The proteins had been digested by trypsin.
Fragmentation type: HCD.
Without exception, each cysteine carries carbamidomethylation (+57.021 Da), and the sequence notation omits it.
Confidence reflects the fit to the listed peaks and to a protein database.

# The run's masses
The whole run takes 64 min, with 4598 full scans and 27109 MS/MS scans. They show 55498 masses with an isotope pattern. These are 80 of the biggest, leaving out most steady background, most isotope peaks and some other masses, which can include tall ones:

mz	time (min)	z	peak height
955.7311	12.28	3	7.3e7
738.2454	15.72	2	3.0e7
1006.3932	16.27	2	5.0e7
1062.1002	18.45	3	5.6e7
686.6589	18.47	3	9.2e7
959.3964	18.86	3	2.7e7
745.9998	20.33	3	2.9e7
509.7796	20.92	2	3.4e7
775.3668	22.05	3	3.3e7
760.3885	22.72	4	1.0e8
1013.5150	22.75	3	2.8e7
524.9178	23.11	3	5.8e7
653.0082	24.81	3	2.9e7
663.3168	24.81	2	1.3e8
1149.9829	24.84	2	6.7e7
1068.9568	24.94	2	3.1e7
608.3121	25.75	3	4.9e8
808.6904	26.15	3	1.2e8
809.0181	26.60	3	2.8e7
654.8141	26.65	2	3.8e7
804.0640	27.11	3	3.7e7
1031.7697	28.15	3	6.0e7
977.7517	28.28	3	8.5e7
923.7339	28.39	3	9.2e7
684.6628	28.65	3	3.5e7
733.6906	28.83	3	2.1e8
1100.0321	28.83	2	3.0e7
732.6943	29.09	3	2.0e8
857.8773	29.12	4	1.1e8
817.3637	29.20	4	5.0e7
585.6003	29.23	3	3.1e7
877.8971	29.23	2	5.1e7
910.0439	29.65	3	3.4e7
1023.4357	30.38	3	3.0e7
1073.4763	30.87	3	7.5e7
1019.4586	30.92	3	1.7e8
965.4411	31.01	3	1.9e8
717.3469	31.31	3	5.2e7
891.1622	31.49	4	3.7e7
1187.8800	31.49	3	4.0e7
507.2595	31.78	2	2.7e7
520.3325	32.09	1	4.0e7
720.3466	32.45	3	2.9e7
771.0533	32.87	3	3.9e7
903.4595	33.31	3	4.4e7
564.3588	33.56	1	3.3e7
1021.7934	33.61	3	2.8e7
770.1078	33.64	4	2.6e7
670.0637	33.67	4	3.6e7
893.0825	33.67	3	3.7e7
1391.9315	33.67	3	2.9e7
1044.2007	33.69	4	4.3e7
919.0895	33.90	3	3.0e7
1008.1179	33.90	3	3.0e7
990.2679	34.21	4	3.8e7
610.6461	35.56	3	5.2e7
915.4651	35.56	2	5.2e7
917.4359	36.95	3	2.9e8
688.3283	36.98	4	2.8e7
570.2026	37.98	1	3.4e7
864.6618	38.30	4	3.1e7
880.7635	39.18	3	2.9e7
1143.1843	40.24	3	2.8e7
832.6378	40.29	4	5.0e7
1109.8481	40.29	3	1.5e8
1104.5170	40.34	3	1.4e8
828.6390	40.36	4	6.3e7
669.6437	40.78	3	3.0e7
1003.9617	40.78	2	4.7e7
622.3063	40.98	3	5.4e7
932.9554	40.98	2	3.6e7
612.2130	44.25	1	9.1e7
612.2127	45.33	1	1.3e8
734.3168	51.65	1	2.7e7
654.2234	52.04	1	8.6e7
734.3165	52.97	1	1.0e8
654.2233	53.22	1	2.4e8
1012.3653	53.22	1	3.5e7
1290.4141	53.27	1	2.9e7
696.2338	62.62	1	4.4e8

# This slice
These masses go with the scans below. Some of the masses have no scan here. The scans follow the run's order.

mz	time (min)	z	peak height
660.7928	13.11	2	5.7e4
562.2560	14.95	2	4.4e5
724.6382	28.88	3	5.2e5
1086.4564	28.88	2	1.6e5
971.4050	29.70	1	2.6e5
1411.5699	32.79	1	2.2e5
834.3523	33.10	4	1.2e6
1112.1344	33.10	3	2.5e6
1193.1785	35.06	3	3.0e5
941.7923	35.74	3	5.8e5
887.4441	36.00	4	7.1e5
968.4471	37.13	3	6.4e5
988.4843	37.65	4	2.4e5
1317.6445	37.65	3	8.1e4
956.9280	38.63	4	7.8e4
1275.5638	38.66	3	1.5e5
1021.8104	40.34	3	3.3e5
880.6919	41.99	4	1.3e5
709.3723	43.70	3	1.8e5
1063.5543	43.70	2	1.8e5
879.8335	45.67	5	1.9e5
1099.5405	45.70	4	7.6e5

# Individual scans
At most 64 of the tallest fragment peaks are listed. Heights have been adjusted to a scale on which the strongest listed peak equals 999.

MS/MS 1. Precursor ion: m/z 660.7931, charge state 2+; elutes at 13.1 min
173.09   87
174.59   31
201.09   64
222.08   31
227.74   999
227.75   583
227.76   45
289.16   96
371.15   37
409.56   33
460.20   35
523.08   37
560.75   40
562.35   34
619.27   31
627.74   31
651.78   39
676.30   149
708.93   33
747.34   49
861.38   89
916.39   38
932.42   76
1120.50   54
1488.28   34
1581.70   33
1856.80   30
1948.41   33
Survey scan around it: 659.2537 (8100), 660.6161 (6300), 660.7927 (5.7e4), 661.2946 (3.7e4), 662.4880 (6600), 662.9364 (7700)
Best hit: AESTANAGQSDNR
Chance of being right: 99%
Other candidates: n/a
Peak labels: {"173.09": "a(2)", "201.09": "b(2)", "289.16": "y(2)", "371.15": "b(4)-H2O", "460.20": "b(5)", "560.75": "y(11)^2+", "651.78": "precursor-H2O^2+", "676.30": "y(6)", "747.34": "y(7)", "861.38": "y(8)", "932.42": "y(9)", "1120.50": "y(11)"}

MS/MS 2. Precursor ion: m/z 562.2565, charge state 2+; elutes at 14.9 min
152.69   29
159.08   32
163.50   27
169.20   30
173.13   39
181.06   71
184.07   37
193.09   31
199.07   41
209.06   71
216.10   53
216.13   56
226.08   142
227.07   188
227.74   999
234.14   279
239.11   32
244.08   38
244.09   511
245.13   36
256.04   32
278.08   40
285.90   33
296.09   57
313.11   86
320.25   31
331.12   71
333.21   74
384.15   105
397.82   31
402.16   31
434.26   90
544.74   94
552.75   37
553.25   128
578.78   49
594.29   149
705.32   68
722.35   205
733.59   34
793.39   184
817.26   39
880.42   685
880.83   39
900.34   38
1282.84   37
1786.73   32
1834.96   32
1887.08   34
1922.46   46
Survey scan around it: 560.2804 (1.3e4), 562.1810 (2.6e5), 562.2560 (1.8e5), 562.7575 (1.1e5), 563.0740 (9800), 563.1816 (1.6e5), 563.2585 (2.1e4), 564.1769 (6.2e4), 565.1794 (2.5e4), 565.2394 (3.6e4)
Best hit: DQSAQCTVSK
Chance of being right: 99%
Other candidates: n/a
Peak labels: {"159.08": "int. SA", "216.10": "a(2)", "216.13": "y(2)-H2O", "226.08": "b(2)-H2O", "227.07": "b(2)-NH3", "234.14": "y(2)", "244.09": "b(2)", "313.11": "b(3)-H2O", "331.12": "b(3)", "333.21": "y(3)", "384.15": "b(4)-H2O", "402.16": "b(4)", "434.26": "y(4)", "553.25": "precursor-H2O^2+", "594.29": "y(5)", "705.32": "y(6)-NH3", "722.35": "y(6)", "793.39": "y(7)", "880.42": "y(8)"}

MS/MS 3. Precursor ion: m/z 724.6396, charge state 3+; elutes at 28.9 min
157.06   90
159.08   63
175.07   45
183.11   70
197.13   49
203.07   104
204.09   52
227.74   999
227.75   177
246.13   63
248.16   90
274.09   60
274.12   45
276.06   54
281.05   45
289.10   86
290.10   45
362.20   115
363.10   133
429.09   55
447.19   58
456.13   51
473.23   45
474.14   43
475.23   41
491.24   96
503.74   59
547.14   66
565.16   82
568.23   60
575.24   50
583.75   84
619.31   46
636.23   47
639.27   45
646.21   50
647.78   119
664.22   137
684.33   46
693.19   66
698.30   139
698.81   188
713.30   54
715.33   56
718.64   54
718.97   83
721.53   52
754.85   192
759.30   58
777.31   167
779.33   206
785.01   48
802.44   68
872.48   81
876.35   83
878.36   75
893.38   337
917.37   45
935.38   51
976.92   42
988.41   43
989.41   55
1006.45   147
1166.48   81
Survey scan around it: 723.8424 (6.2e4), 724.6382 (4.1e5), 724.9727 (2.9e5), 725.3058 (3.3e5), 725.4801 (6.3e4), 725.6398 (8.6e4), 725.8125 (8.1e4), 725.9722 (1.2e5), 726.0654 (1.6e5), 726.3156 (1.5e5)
Best hit: SDSCDVLTGACLNCQENTK
Chance of being right: 99%
Other candidates: n/a
Peak labels: {"159.08": "int. TG", "175.07": "a(2)", "203.07": "b(2)", "246.13": "y(4)^2+", "248.16": "y(2)", "274.12": "int. CL", "276.06": "int. CD", "289.10": "int. CQ", "290.10": "b(3)", "362.20": "y(3)", "363.10": "int. DSC", "447.19": "y(7)^2+", "473.23": "y(4)-H2O", "491.24": "y(4)", "503.74": "y(8)^2+", "547.14": "b(5)-H2O", "565.16": "b(5)", "575.24": "y(9)-NH3^2+", "583.75": "y(9)^2+", "619.31": "y(5)", "636.23": "a(6)", "639.27": "y(11)-NH3^2+", "646.21": "b(6)-H2O", "647.78": "y(11)^2+", "664.22": "b(6)", "698.30": "y(12)^2+", "698.81": "y(12)^2+ M+1", "718.64": "precursor-H2O^3+", "718.97": "precursor-NH3^3+", "754.85": "y(13)^2+", "759.30": "b(7)-H2O", "777.31": "b(7)", "779.33": "y(6)", "876.35": "y(7)-NH3", "878.36": "b(8)", "893.38": "y(7)", "917.37": "b(9)-H2O", "935.38": "b(9)", "976.92": "y(17)-NH3^2+", "988.41": "b(10)-H2O", "1006.45": "y(8)", "1166.48": "y(9)"}

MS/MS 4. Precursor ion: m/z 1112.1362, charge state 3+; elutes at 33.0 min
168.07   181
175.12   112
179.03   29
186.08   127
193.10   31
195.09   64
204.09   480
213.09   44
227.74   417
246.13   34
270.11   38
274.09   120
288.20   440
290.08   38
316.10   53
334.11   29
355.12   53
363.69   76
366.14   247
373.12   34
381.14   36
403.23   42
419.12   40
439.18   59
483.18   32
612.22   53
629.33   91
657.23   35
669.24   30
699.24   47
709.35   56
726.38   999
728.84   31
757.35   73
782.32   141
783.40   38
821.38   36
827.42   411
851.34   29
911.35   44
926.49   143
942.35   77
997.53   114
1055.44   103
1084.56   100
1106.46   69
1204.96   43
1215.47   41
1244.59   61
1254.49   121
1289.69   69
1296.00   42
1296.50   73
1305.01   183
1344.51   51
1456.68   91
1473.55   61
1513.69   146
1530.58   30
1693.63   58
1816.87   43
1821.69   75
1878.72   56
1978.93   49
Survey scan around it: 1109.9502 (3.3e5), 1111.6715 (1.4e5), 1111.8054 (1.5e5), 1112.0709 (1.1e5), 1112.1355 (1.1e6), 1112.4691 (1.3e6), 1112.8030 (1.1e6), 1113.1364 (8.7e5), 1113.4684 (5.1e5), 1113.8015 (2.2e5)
Best hit: GHCQEGLCICEEGYQGPDCSAVTPPEDLR
Chance of being right: 99%
Other candidates: n/a
Peak labels: {"175.12": "y(1)", "195.09": "b(2)", "213.09": "int. PD", "270.11": "int. GPD", "288.20": "y(2)", "290.08": "int. CE", "355.12": "b(3)", "363.69": "y(6)^2+", "373.12": "int. PDC", "403.23": "y(3)", "419.12": "int. CEE", "439.18": "int. PPED", "483.18": "b(4)", "612.22": "b(5)", "629.33": "y(5)", "669.24": "b(6)", "709.35": "y(6)-NH3", "726.38": "y(6)", "728.84": "y(13)^2+", "757.35": "y(14)^2+", "782.32": "b(7)", "821.38": "y(15)^2+", "827.42": "y(7)", "911.35": "b(15)^2+", "926.49": "y(8)", "942.35": "b(8)", "997.53": "y(9)", "1055.44": "b(9)", "1084.56": "y(10)", "1106.46": "precursor-NH3^3+", "1204.96": "b(21)^2+", "1215.47": "b(10)", "1244.59": "y(11)", "1254.49": "b(22)^2+", "1296.00": "b(23)-H2O^2+", "1296.50": "b(23)-NH3^2+", "1305.01": "b(23)^2+", "1344.51": "b(11)", "1456.68": "y(13)", "1473.55": "b(12)", "1513.69": "y(14)", "1530.58": "b(13)", "1693.63": "b(14)", "1821.69": "b(15)", "1878.72": "b(16)"}

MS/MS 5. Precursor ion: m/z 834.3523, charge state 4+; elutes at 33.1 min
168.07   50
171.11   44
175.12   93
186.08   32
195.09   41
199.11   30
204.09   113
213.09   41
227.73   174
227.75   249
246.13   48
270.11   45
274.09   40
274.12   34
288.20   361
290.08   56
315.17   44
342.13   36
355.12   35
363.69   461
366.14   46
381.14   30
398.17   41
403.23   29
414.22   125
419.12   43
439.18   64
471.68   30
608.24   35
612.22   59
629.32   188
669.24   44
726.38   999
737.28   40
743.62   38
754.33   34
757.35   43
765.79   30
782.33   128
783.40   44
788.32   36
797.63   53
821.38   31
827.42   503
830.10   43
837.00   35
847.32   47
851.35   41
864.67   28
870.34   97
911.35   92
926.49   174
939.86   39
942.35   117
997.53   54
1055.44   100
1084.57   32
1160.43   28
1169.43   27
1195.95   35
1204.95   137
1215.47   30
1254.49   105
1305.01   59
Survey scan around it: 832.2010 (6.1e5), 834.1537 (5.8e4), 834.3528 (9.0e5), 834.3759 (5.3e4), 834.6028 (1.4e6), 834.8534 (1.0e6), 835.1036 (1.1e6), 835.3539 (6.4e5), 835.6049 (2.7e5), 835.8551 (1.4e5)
Same neutral mass as scan 4, at another charge and at about the same time. The peaks in common include that scan's y(6), y(6)^2+, y(7), y(8), y(9), y(10), y(14)^2+ and y(15)^2+.
Best hit: GHCQEGLCICEEGYQGPDCSAVTPPEDLR
Chance of being right: 99%
Other candidates: n/a
Peak labels: {"171.11": "int. GL", "175.12": "y(1)", "195.09": "b(2)", "199.11": "int. TP", "213.09": "int. PD", "246.13": "int. LC-CO", "270.11": "int. GPD", "274.12": "int. LC", "288.20": "y(2)", "290.08": "int. CE", "315.17": "y(5)^2+", "342.13": "int. PED", "355.12": "b(3)", "363.69": "y(6)^2+", "398.17": "int. QGPD", "403.23": "y(3)", "414.22": "y(7)^2+", "419.12": "int. CEE", "439.18": "int. PPED", "471.68": "b(8)^2+", "608.24": "b(10)^2+", "612.22": "b(5)", "629.32": "y(5)", "669.24": "b(6)", "726.38": "y(6)", "737.28": "b(12)^2+", "754.33": "a(7)", "757.35": "y(14)^2+", "765.79": "b(13)^2+", "782.33": "b(7)", "821.38": "y(15)^2+", "827.42": "y(7)", "847.32": "b(14)^2+", "911.35": "b(15)^2+", "926.49": "y(8)", "939.86": "b(16)^2+", "942.35": "b(8)", "997.53": "y(9)", "1055.44": "b(9)", "1084.57": "y(10)", "1160.43": "b(20)-H2O^2+", "1169.43": "b(20)^2+", "1195.95": "b(21)-H2O^2+", "1204.95": "b(21)^2+", "1215.47": "b(10)", "1254.49": "b(22)^2+", "1305.01": "b(23)^2+"}

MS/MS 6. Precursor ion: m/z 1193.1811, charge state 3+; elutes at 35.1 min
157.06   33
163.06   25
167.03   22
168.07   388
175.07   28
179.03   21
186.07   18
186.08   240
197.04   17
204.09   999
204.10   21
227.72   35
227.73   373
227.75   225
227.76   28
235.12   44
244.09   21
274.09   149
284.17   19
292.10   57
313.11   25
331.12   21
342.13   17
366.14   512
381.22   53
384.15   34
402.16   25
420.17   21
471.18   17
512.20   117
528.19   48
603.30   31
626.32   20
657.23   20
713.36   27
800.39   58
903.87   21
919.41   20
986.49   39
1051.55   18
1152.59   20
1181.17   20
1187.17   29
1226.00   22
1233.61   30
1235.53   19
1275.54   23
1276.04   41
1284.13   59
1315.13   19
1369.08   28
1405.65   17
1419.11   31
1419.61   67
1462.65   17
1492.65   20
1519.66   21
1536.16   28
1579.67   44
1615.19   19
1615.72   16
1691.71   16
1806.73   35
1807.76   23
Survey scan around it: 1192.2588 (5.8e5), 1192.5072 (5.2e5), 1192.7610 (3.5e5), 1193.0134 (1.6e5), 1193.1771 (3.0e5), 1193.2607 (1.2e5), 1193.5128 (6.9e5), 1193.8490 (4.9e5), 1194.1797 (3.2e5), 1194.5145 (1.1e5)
Best hit: SSSSASSFTSVVEETEGVDGDDTGMESVSSSGTPHK
Chance of being right: 99%
Other candidates: n/a
Peak labels: {"157.06": "b(2)-H2O", "175.07": "b(2)", "244.09": "b(3)-H2O", "284.17": "y(2)", "331.12": "b(4)-H2O", "381.22": "y(3)", "402.16": "b(5)-H2O", "420.17": "b(5)", "626.32": "y(6)", "713.36": "y(7)", "800.39": "y(8)", "903.87": "y(18)^2+", "986.49": "y(10)", "1187.17": "precursor-H2O^3+", "1226.00": "y(24)^2+", "1275.54": "y(25)^2+", "1276.04": "y(25)^2+ M+1", "1419.11": "y(28)^2+", "1419.61": "y(28)^2+ M+1", "1492.65": "y(29)^2+", "1519.66": "y(15)", "1536.16": "y(30)^2+", "1579.67": "y(31)^2+", "1615.19": "y(32)^2+", "1615.72": "b(16)", "1691.71": "y(17)", "1806.73": "y(18)"}

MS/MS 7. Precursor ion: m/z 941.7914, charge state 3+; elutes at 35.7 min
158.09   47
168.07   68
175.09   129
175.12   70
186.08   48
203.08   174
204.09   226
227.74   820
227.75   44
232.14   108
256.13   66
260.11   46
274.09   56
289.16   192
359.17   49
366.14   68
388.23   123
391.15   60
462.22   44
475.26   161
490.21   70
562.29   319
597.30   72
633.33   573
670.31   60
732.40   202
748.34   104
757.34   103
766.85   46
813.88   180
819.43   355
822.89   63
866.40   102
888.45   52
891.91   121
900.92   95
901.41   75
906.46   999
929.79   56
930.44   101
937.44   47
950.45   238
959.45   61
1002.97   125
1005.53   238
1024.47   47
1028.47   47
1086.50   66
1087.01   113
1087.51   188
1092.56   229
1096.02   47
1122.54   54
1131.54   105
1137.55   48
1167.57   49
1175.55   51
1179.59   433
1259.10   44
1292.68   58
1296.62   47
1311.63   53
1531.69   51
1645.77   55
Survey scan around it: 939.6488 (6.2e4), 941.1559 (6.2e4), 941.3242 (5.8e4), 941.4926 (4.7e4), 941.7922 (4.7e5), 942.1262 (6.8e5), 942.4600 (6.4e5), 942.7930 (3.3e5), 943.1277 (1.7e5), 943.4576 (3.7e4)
Best hit: MAMGVSALTHSPSSSSISSVSSVASSVGGR
Chance of being right: 99%
Other candidates: n/a
Peak labels: {"158.09": "y(1)-NH3", "175.09": "a(2)", "175.12": "y(1)", "203.08": "b(2)", "232.14": "y(2)", "260.11": "int. AMG", "289.16": "y(3)", "359.17": "int. AMGV", "388.23": "y(4)", "391.15": "b(4)", "462.22": "a(5)", "475.26": "y(5)", "490.21": "b(5)", "562.29": "y(6)", "633.33": "y(7)", "670.31": "b(14)-H2O^2+", "732.40": "y(8)", "757.34": "b(16)-H2O^2+", "813.88": "b(17)-H2O^2+", "819.43": "y(9)", "822.89": "b(17)^2+", "866.40": "b(18)^2+", "888.45": "y(10)-H2O", "900.92": "b(19)-H2O^2+", "906.46": "y(10)", "950.45": "b(20)-H2O^2+", "959.45": "b(20)^2+", "1002.97": "b(21)^2+", "1005.53": "y(11)", "1086.50": "b(11)", "1087.01": "b(23)-H2O^2+", "1087.51": "b(23)-H2O^2+ M+1", "1092.56": "y(12)", "1096.02": "b(23)^2+", "1122.54": "b(24)-H2O^2+", "1131.54": "b(24)^2+", "1167.57": "y(25)^2+", "1179.59": "y(13)", "1259.10": "b(27)-H2O^2+", "1292.68": "y(14)", "1296.62": "b(28)^2+", "1531.69": "b(16)"}

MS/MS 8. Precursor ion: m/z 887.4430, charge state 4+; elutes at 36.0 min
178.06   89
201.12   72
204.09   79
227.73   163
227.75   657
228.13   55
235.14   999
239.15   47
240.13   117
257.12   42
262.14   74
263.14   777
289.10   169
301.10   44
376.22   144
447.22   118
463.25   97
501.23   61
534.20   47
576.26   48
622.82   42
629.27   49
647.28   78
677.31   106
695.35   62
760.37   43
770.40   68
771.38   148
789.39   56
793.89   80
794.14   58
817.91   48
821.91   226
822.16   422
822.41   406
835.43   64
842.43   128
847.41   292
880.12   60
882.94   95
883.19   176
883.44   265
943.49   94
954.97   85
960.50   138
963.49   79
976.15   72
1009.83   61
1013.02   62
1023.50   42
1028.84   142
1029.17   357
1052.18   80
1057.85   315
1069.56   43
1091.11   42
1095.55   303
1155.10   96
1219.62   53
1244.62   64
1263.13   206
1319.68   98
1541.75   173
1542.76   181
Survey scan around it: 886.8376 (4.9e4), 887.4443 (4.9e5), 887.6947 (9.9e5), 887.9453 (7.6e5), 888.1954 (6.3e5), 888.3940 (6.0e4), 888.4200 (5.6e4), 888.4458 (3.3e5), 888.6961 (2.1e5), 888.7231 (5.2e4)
Best hit: YVISGTCQISEGNLVQQKPAEFHLGLTEGQDK
Chance of being right: 99%
Other candidates: n/a
Peak labels: {"201.12": "int. IS", "228.13": "int. NL", "235.14": "a(2)", "257.12": "int. QQ", "262.14": "y(2)", "263.14": "b(2)", "289.10": "int. CQ", "376.22": "b(3)", "447.22": "y(4)", "463.25": "b(4)", "576.26": "y(5)", "622.82": "y(11)^2+", "677.31": "y(6)", "695.35": "int. PAEFHL", "770.40": "y(21)^3+", "771.38": "y(14)^2+", "821.91": "y(30)^4+", "822.16": "y(30)^4+ M+1", "822.41": "y(30)^4+ M+2", "835.43": "y(15)^2+", "842.43": "y(23)^3+", "847.41": "y(8)", "880.12": "y(24)^3+", "882.94": "precursor-H2O^4+", "883.19": "precursor-NH3^4+", "883.44": "precursor-NH3^4+ M+1", "954.97": "y(17)-NH3^2+", "960.50": "y(9)", "963.49": "y(17)^2+", "976.15": "y(26)^3+", "1009.83": "y(27)^3+", "1013.02": "y(18)^2+", "1028.84": "y(28)^3+", "1029.17": "y(28)^3+ M+1", "1057.85": "y(29)^3+", "1069.56": "y(19)^2+", "1095.55": "y(30)^3+", "1155.10": "y(21)^2+", "1219.62": "y(22)^2+", "1244.62": "y(11)", "1263.13": "y(23)^2+", "1319.68": "y(24)^2+", "1541.75": "y(14)", "1542.76": "y(28)^2+"}

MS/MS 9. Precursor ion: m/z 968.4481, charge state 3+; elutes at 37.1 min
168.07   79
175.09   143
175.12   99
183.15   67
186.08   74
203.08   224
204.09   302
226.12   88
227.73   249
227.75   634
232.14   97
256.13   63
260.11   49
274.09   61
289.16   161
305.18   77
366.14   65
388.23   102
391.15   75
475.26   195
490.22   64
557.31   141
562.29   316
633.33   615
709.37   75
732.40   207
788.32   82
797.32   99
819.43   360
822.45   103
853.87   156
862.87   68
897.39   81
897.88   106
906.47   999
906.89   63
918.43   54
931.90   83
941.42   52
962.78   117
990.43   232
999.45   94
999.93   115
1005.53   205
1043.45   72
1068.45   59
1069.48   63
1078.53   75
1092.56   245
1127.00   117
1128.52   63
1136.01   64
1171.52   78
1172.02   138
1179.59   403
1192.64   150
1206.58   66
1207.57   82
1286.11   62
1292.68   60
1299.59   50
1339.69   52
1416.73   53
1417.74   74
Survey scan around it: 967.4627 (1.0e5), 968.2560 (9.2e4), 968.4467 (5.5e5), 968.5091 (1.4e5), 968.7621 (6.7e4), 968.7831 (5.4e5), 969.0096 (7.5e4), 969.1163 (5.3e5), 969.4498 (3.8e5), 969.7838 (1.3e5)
Best hit: MAMGVSALTHS(ph)PSSSSISSVSSVASSVGGR
Chance of being right: 40%
Other candidates: MAMGVSALTHSPSS(ph)SSISSVSSVASSVGGR, 15%; MAMGVSALTHSPS(ph)SSSISSVSSVASSVGGR, 15%; MAMGVSALTHSPSSS(ph)SISSVSSVASSVGGR, 15%
Peak labels, taking the likeliest candidate: {"175.09": "a(2)", "175.12": "y(1)", "203.08": "b(2)", "232.14": "y(2)", "260.11": "int. AMG", "289.16": "y(3)", "388.23": "y(4)", "391.15": "b(4)", "475.26": "y(5)", "490.22": "b(5)", "562.29": "y(6)", "633.33": "y(7)", "732.40": "y(8)", "797.32": "b(16)-H2O^2+", "819.43": "y(9)", "853.87": "b(17)-H2O^2+", "862.87": "b(17)^2+", "897.39": "b(18)-H2O^2+", "897.88": "b(18)-H2O^2+ M+1", "906.47": "y(10)", "962.78": "precursor-NH3^3+", "990.43": "b(20)-H2O^2+", "999.45": "b(20)^2+", "1005.53": "y(11)", "1092.56": "y(12)", "1127.00": "b(23)-H2O^2+", "1128.52": "y(23)^2+", "1136.01": "b(23)^2+", "1171.52": "b(24)^2+", "1172.02": "b(24)^2+ M+1", "1179.59": "y(13)", "1207.57": "y(25)^2+", "1292.68": "y(14)"}

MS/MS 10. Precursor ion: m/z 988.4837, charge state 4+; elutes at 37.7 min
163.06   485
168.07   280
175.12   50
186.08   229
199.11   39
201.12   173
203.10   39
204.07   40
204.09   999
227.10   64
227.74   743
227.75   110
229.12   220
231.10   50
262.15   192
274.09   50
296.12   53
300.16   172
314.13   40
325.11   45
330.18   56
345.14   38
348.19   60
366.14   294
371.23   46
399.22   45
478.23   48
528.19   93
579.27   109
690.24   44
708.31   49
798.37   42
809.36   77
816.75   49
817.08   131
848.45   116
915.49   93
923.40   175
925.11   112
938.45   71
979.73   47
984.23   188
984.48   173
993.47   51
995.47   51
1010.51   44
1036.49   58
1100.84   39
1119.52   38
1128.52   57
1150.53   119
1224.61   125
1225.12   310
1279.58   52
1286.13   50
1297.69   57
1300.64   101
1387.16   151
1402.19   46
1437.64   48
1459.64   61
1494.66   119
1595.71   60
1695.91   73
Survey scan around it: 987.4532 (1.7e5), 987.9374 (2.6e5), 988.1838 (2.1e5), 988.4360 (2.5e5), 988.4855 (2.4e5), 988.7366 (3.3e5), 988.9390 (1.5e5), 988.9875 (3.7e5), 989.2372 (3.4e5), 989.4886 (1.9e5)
Best hit: VEAVSSSVRPGNLQTGLPESFSLTGGTENLNTETTDSR
Chance of being right: 90%
Other candidates: n/a
Peak labels: {"175.12": "y(1)", "201.12": "a(2)", "229.12": "b(2)", "262.15": "y(2)", "296.12": "int. PES-H2O", "300.16": "b(3)", "314.13": "int. PES", "330.18": "int. FSL-H2O", "345.14": "int. TEN", "348.19": "int. FSL", "371.23": "a(4)", "399.22": "b(4)", "478.23": "y(4)", "579.27": "y(5)", "708.31": "y(6)", "798.37": "y(15)^2+", "809.36": "y(7)", "848.45": "b(17)^2+", "915.49": "b(9)", "923.40": "y(8)", "984.23": "precursor-NH3^4+", "984.48": "precursor-NH3^4+ M+1", "1036.49": "y(9)", "1119.52": "y(21)-H2O^2+", "1128.52": "y(21)^2+", "1150.53": "y(10)", "1279.58": "y(11)", "1437.64": "y(13)", "1494.66": "y(14)", "1595.71": "y(15)", "1695.91": "b(17)"}

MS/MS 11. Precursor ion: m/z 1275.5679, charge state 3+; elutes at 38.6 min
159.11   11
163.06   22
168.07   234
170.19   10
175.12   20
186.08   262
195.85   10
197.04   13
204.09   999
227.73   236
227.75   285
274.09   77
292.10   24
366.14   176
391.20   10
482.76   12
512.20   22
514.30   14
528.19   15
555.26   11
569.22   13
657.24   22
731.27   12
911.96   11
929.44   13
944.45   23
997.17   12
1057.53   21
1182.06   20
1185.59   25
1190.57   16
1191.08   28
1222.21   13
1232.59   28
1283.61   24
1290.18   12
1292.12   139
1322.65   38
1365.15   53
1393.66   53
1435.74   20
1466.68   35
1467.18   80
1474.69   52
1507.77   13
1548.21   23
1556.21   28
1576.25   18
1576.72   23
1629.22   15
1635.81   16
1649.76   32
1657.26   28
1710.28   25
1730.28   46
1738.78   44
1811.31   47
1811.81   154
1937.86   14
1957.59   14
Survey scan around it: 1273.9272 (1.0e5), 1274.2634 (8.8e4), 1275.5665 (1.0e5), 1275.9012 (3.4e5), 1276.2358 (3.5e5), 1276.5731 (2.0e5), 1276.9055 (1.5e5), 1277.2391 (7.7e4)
Best hit: SGNATQSVEALHQLASSYFVDR carrying about 1445 Da of N-glycan of unsettled composition
Chance of being right: 90%
Other candidates: n/a
Peak labels: {"168.07": "ox HexNAc-2H2O", "175.12": "y(1)", "186.08": "ox HexNAc-H2O", "204.09": "ox HexNAc", "366.14": "ox HexHexNAc", "512.20": "ox HexHexNAcFuc", "528.19": "ox Hex2HexNAc", "929.44": "Y2^3+", "944.45": "y(8)", "1057.53": "y(9)", "1185.59": "y(10)", "1190.57": "Y0^2+", "1191.08": "Y0^2+ M+1", "1292.12": "Y1^2+", "1322.65": "y(11)", "1365.15": "Y1+Fuc^2+", "1393.66": "Y2^2+", "1435.74": "y(12)", "1466.68": "Y2+Fuc^2+", "1467.18": "Y2+Fuc^2+ M+1", "1474.69": "Y3^2+", "1635.81": "y(14)"}

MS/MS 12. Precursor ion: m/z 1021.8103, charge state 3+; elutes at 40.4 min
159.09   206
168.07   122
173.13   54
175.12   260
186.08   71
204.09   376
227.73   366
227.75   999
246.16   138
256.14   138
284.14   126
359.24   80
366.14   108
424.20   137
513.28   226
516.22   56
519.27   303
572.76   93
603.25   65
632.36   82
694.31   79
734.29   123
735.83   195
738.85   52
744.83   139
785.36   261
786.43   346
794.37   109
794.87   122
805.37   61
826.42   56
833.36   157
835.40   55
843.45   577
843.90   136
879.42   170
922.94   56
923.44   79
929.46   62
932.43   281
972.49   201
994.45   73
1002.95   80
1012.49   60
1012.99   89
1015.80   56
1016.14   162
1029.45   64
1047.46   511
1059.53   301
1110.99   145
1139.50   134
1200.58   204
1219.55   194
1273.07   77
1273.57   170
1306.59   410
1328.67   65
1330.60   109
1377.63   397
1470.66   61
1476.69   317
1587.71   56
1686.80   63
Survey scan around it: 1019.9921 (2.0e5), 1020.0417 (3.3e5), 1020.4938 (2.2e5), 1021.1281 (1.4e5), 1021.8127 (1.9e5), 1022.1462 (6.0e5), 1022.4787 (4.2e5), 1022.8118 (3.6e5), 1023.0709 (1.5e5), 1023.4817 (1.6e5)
Best hit: ASYGHSMVVDPWGTVVASCSEGPGLCLAR
Chance of being right: 99%
Other candidates: n/a
Peak labels: {"159.09": "imm. W", "175.12": "y(1)", "246.16": "y(2)", "256.14": "int. PW-CO", "284.14": "int. PW", "359.24": "y(3)", "516.22": "b(5)", "519.27": "y(4)", "572.76": "b(11)^2+", "603.25": "b(6)", "632.36": "y(5)", "694.31": "b(13)^2+", "734.29": "b(7)", "735.83": "b(14)-H2O^2+", "738.85": "y(14)^2+", "744.83": "b(14)^2+", "785.36": "b(15)-H2O^2+", "786.43": "y(7)", "794.37": "b(15)^2+", "794.87": "b(15)^2+ M+1", "805.37": "a(8)", "826.42": "y(8)-NH3", "833.36": "b(8)", "843.45": "y(8)", "843.90": "b(16)^2+", "879.42": "b(17)^2+", "922.94": "b(18)^2+", "923.44": "b(18)^2+ M+1", "932.43": "b(9)", "972.49": "y(9)", "1002.95": "b(19)^2+", "1015.80": "precursor-H2O^3+", "1016.14": "precursor-NH3^3+", "1029.45": "b(10)-H2O", "1047.46": "b(10)", "1059.53": "y(10)", "1110.99": "b(21)^2+", "1139.50": "b(22)^2+", "1219.55": "y(11)", "1273.07": "b(25)^2+", "1273.57": "b(25)^2+ M+1", "1306.59": "y(12)", "1330.60": "b(12)", "1377.63": "y(13)", "1470.66": "b(14)-H2O", "1476.69": "y(14)", "1587.71": "b(15)", "1686.80": "b(16)"}

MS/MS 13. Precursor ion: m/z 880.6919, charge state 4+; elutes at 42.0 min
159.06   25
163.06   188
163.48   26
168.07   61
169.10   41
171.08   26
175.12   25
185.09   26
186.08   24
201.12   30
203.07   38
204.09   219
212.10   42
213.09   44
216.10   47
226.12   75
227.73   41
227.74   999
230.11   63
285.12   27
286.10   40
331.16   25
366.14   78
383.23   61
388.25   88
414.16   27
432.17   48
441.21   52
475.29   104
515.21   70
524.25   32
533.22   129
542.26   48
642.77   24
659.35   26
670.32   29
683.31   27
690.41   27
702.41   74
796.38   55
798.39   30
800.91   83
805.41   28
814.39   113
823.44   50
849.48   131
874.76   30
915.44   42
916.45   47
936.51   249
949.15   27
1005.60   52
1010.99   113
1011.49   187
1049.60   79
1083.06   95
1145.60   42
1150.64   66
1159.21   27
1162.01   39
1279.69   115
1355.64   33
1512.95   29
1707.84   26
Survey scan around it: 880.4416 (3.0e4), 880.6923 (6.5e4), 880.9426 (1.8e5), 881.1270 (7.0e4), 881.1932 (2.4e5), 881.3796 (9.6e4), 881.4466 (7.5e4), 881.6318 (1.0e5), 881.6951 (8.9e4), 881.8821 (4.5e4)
Best hit: DSTQTPAITPQSQPAATNSSASVETLSFNLSGALK
Chance of being right: 90%
Other candidates: n/a
Peak labels: {"203.07": "b(2)", "216.10": "int. SGA", "286.10": "b(3)-H2O", "331.16": "int. TQT", "383.23": "int. TPAI", "388.25": "y(4)", "414.16": "b(4)-H2O", "432.17": "b(4)", "441.21": "int. PQSQ", "475.29": "y(5)", "515.21": "b(5)-H2O", "533.22": "b(5)", "542.26": "int. PAATNS", "702.41": "y(7)", "796.38": "b(8)-H2O", "814.39": "b(8)", "849.48": "y(8)", "915.44": "b(9)", "916.45": "b(9) M+1", "936.51": "y(9)", "1049.60": "y(10)", "1083.06": "y(22)^2+", "1150.64": "y(11)", "1279.69": "y(12)", "1355.64": "b(13)"}

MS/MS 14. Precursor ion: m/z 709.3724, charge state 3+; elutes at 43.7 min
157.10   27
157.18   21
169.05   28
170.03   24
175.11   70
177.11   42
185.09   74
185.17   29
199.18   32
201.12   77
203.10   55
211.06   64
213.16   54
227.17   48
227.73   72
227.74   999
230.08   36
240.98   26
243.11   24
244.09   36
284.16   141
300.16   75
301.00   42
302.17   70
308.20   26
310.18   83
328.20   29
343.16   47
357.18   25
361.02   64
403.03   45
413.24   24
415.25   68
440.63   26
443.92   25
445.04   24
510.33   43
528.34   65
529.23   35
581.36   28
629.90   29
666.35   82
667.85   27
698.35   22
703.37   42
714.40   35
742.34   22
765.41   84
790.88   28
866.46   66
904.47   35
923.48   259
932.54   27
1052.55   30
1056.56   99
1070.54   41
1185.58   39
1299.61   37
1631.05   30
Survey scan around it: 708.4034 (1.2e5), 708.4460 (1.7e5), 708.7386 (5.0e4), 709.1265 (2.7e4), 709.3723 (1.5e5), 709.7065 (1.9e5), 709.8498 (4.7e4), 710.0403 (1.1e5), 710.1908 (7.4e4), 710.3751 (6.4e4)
Best hit: TTVLLADINDFGTVNEIYK
Chance of being right: 99%
Other candidates: n/a
Peak labels: {"175.11": "a(2)", "185.09": "b(2)-H2O", "185.17": "int. VL-CO", "199.18": "int. LL-CO", "201.12": "int. TV", "203.10": "b(2)", "213.16": "int. VL", "227.17": "int. LL", "230.08": "int. ND", "244.09": "int. NE", "284.16": "b(3)-H2O", "300.16": "int. LAD", "302.17": "b(3)", "310.18": "y(2)", "343.16": "int. DIN", "357.18": "int. NEI", "413.24": "int. LLAD", "415.25": "b(4)", "510.33": "b(5)-H2O", "528.34": "b(5)", "581.36": "b(6)-H2O", "666.35": "y(5)", "703.37": "precursor-H2O^3+", "714.40": "b(7)", "765.41": "y(6)", "790.88": "y(14)-H2O^2+", "866.46": "y(7)", "904.47": "y(16)-NH3^2+", "923.48": "y(8)", "1052.55": "y(9)-H2O", "1056.56": "b(10)", "1070.54": "y(9)", "1185.58": "y(10)", "1299.61": "y(11)"}

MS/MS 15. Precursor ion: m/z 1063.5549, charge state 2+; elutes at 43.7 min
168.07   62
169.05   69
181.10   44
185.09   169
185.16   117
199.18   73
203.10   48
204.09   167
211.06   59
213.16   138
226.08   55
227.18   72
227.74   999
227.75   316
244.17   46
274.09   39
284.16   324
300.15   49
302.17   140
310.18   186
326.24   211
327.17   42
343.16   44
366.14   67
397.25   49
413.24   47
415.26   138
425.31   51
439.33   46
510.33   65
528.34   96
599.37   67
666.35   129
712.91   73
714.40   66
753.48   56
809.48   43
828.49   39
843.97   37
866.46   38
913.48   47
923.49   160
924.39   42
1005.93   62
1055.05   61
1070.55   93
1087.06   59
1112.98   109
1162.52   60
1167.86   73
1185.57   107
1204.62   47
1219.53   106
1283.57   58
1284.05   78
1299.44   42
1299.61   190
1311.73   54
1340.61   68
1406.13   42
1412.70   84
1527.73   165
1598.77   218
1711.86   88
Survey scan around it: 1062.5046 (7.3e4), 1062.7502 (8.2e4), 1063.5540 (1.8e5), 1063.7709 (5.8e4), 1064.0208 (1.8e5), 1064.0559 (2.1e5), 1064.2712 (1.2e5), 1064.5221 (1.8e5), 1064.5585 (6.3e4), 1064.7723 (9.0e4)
Same neutral mass as scan 14, at another charge and at about the same time. The peaks in common include that scan's b(7), y(2), y(5), y(7), y(8), y(9), y(10) and y(11).
Best hit: TTVLLADINDFGTVNEIYK
Chance of being right: 99%
Other candidates: n/a
Peak labels: {"185.09": "b(2)-H2O", "185.16": "int. VL-CO", "199.18": "int. LL-CO", "203.10": "b(2)", "213.16": "int. VL", "227.18": "int. LL", "284.16": "b(3)-H2O", "300.15": "int. LAD", "302.17": "b(3)", "310.18": "y(2)", "326.24": "int. VLL", "343.16": "int. DIN", "397.25": "b(4)-H2O", "413.24": "int. LLAD", "415.26": "b(4)", "510.33": "b(5)-H2O", "528.34": "b(5)", "599.37": "b(6)", "666.35": "y(5)", "714.40": "b(7)", "809.48": "b(8)-H2O", "866.46": "y(7)", "923.49": "y(8)", "1055.05": "precursor-NH3^2+", "1070.55": "y(9)", "1185.57": "y(10)", "1299.61": "y(11)", "1412.70": "y(12)", "1527.73": "y(13)", "1598.77": "y(14)", "1711.86": "y(15)"}

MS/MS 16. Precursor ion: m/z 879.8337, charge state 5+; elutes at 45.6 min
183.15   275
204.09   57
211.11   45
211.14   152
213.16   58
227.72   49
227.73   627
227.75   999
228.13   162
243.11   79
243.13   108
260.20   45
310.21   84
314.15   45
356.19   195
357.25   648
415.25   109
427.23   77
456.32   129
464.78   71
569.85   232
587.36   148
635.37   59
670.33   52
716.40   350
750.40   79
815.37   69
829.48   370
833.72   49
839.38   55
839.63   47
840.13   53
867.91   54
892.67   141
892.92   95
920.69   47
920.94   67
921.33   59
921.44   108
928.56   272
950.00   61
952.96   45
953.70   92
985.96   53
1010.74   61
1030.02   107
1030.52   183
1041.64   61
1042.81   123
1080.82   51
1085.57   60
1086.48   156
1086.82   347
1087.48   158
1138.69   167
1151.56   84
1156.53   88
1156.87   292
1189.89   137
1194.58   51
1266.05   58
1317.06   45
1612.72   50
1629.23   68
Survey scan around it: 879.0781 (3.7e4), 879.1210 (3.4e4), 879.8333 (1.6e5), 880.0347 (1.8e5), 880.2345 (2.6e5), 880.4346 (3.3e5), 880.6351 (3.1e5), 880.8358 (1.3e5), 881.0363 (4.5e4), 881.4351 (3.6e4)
Best hit: LNQATVTSNRPGLFYGQCSEICGSNHSFMPIVLEMVPLK
Chance of being right: 90%
Other candidates: n/a
Peak labels: {"183.15": "int. PI-CO", "211.11": "b(2)-NH3", "211.14": "int. PI", "213.16": "int. IV", "228.13": "b(2)", "243.11": "int. NQ", "243.13": "int. EI", "260.20": "y(2)", "310.21": "int. PIV", "314.15": "int. NQA", "356.19": "b(3)", "357.25": "y(3)", "415.25": "y(7)^2+", "427.23": "b(4)", "456.32": "y(4)", "464.78": "y(8)^2+", "569.85": "y(10)^2+", "587.36": "y(5)", "635.37": "y(11)^2+", "716.40": "y(6)", "750.40": "b(14)^2+", "829.48": "y(7)", "928.56": "y(8)", "950.00": "y(17)^2+", "1030.02": "y(18)^2+", "1030.52": "y(18)^2+ M+1", "1041.64": "y(9)", "1042.81": "b(28)^3+", "1085.57": "b(10)", "1086.48": "b(29)^3+", "1086.82": "b(29)^3+ M+1", "1138.69": "y(10)", "1156.53": "b(31)^3+", "1156.87": "b(31)^3+ M+1", "1194.58": "y(21)^2+", "1629.23": "b(29)^2+"}

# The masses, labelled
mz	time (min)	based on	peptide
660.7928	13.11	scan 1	AESTANAGQSDNR
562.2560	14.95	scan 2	DQSAQCTVSK
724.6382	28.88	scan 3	SDSCDVLTGACLNCQENTK
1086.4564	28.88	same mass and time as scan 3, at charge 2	SDSCDVLTGACLNCQENTK
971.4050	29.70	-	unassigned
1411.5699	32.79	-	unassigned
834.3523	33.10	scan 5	GHCQEGLCICEEGYQGPDCSAVTPPEDLR
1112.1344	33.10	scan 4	GHCQEGLCICEEGYQGPDCSAVTPPEDLR
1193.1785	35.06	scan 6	SSSSASSFTSVVEETEGVDGDDTGMESVSSSGTPHK
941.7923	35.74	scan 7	MAMGVSALTHSPSSSSISSVSSVASSVGGR
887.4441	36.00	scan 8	YVISGTCQISEGNLVQQKPAEFHLGLTEGQDK
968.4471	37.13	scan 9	MAMGVSALTHS(ph)PSSSSISSVSSVASSVGGR (site uncertain)
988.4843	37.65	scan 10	VEAVSSSVRPGNLQTGLPESFSLTGGTENLNTETTDSR
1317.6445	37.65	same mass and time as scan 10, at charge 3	VEAVSSSVRPGNLQTGLPESFSLTGGTENLNTETTDSR
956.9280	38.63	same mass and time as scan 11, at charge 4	SGNATQSVEALHQLASSYFVDR, glycosylated (about 1445 Da of glycan, composition uncertain)
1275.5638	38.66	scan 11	SGNATQSVEALHQLASSYFVDR plus an N-glycan near 1445 Da; its composition is open
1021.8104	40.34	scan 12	ASYGHSMVVDPWGTVVASCSEGPGLCLAR
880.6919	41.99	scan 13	DSTQTPAITPQSQPAATNSSASVETLSFNLSGALK
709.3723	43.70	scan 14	TTVLLADINDFGTVNEIYK
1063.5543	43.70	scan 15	TTVLLADINDFGTVNEIYK
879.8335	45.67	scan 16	LNQATVTSNRPGLFYGQCSEICGSNHSFMPIVLEMVPLK
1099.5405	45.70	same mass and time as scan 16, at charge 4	LNQATVTSNRPGLFYGQCSEICGSNHSFMPIVLEMVPLK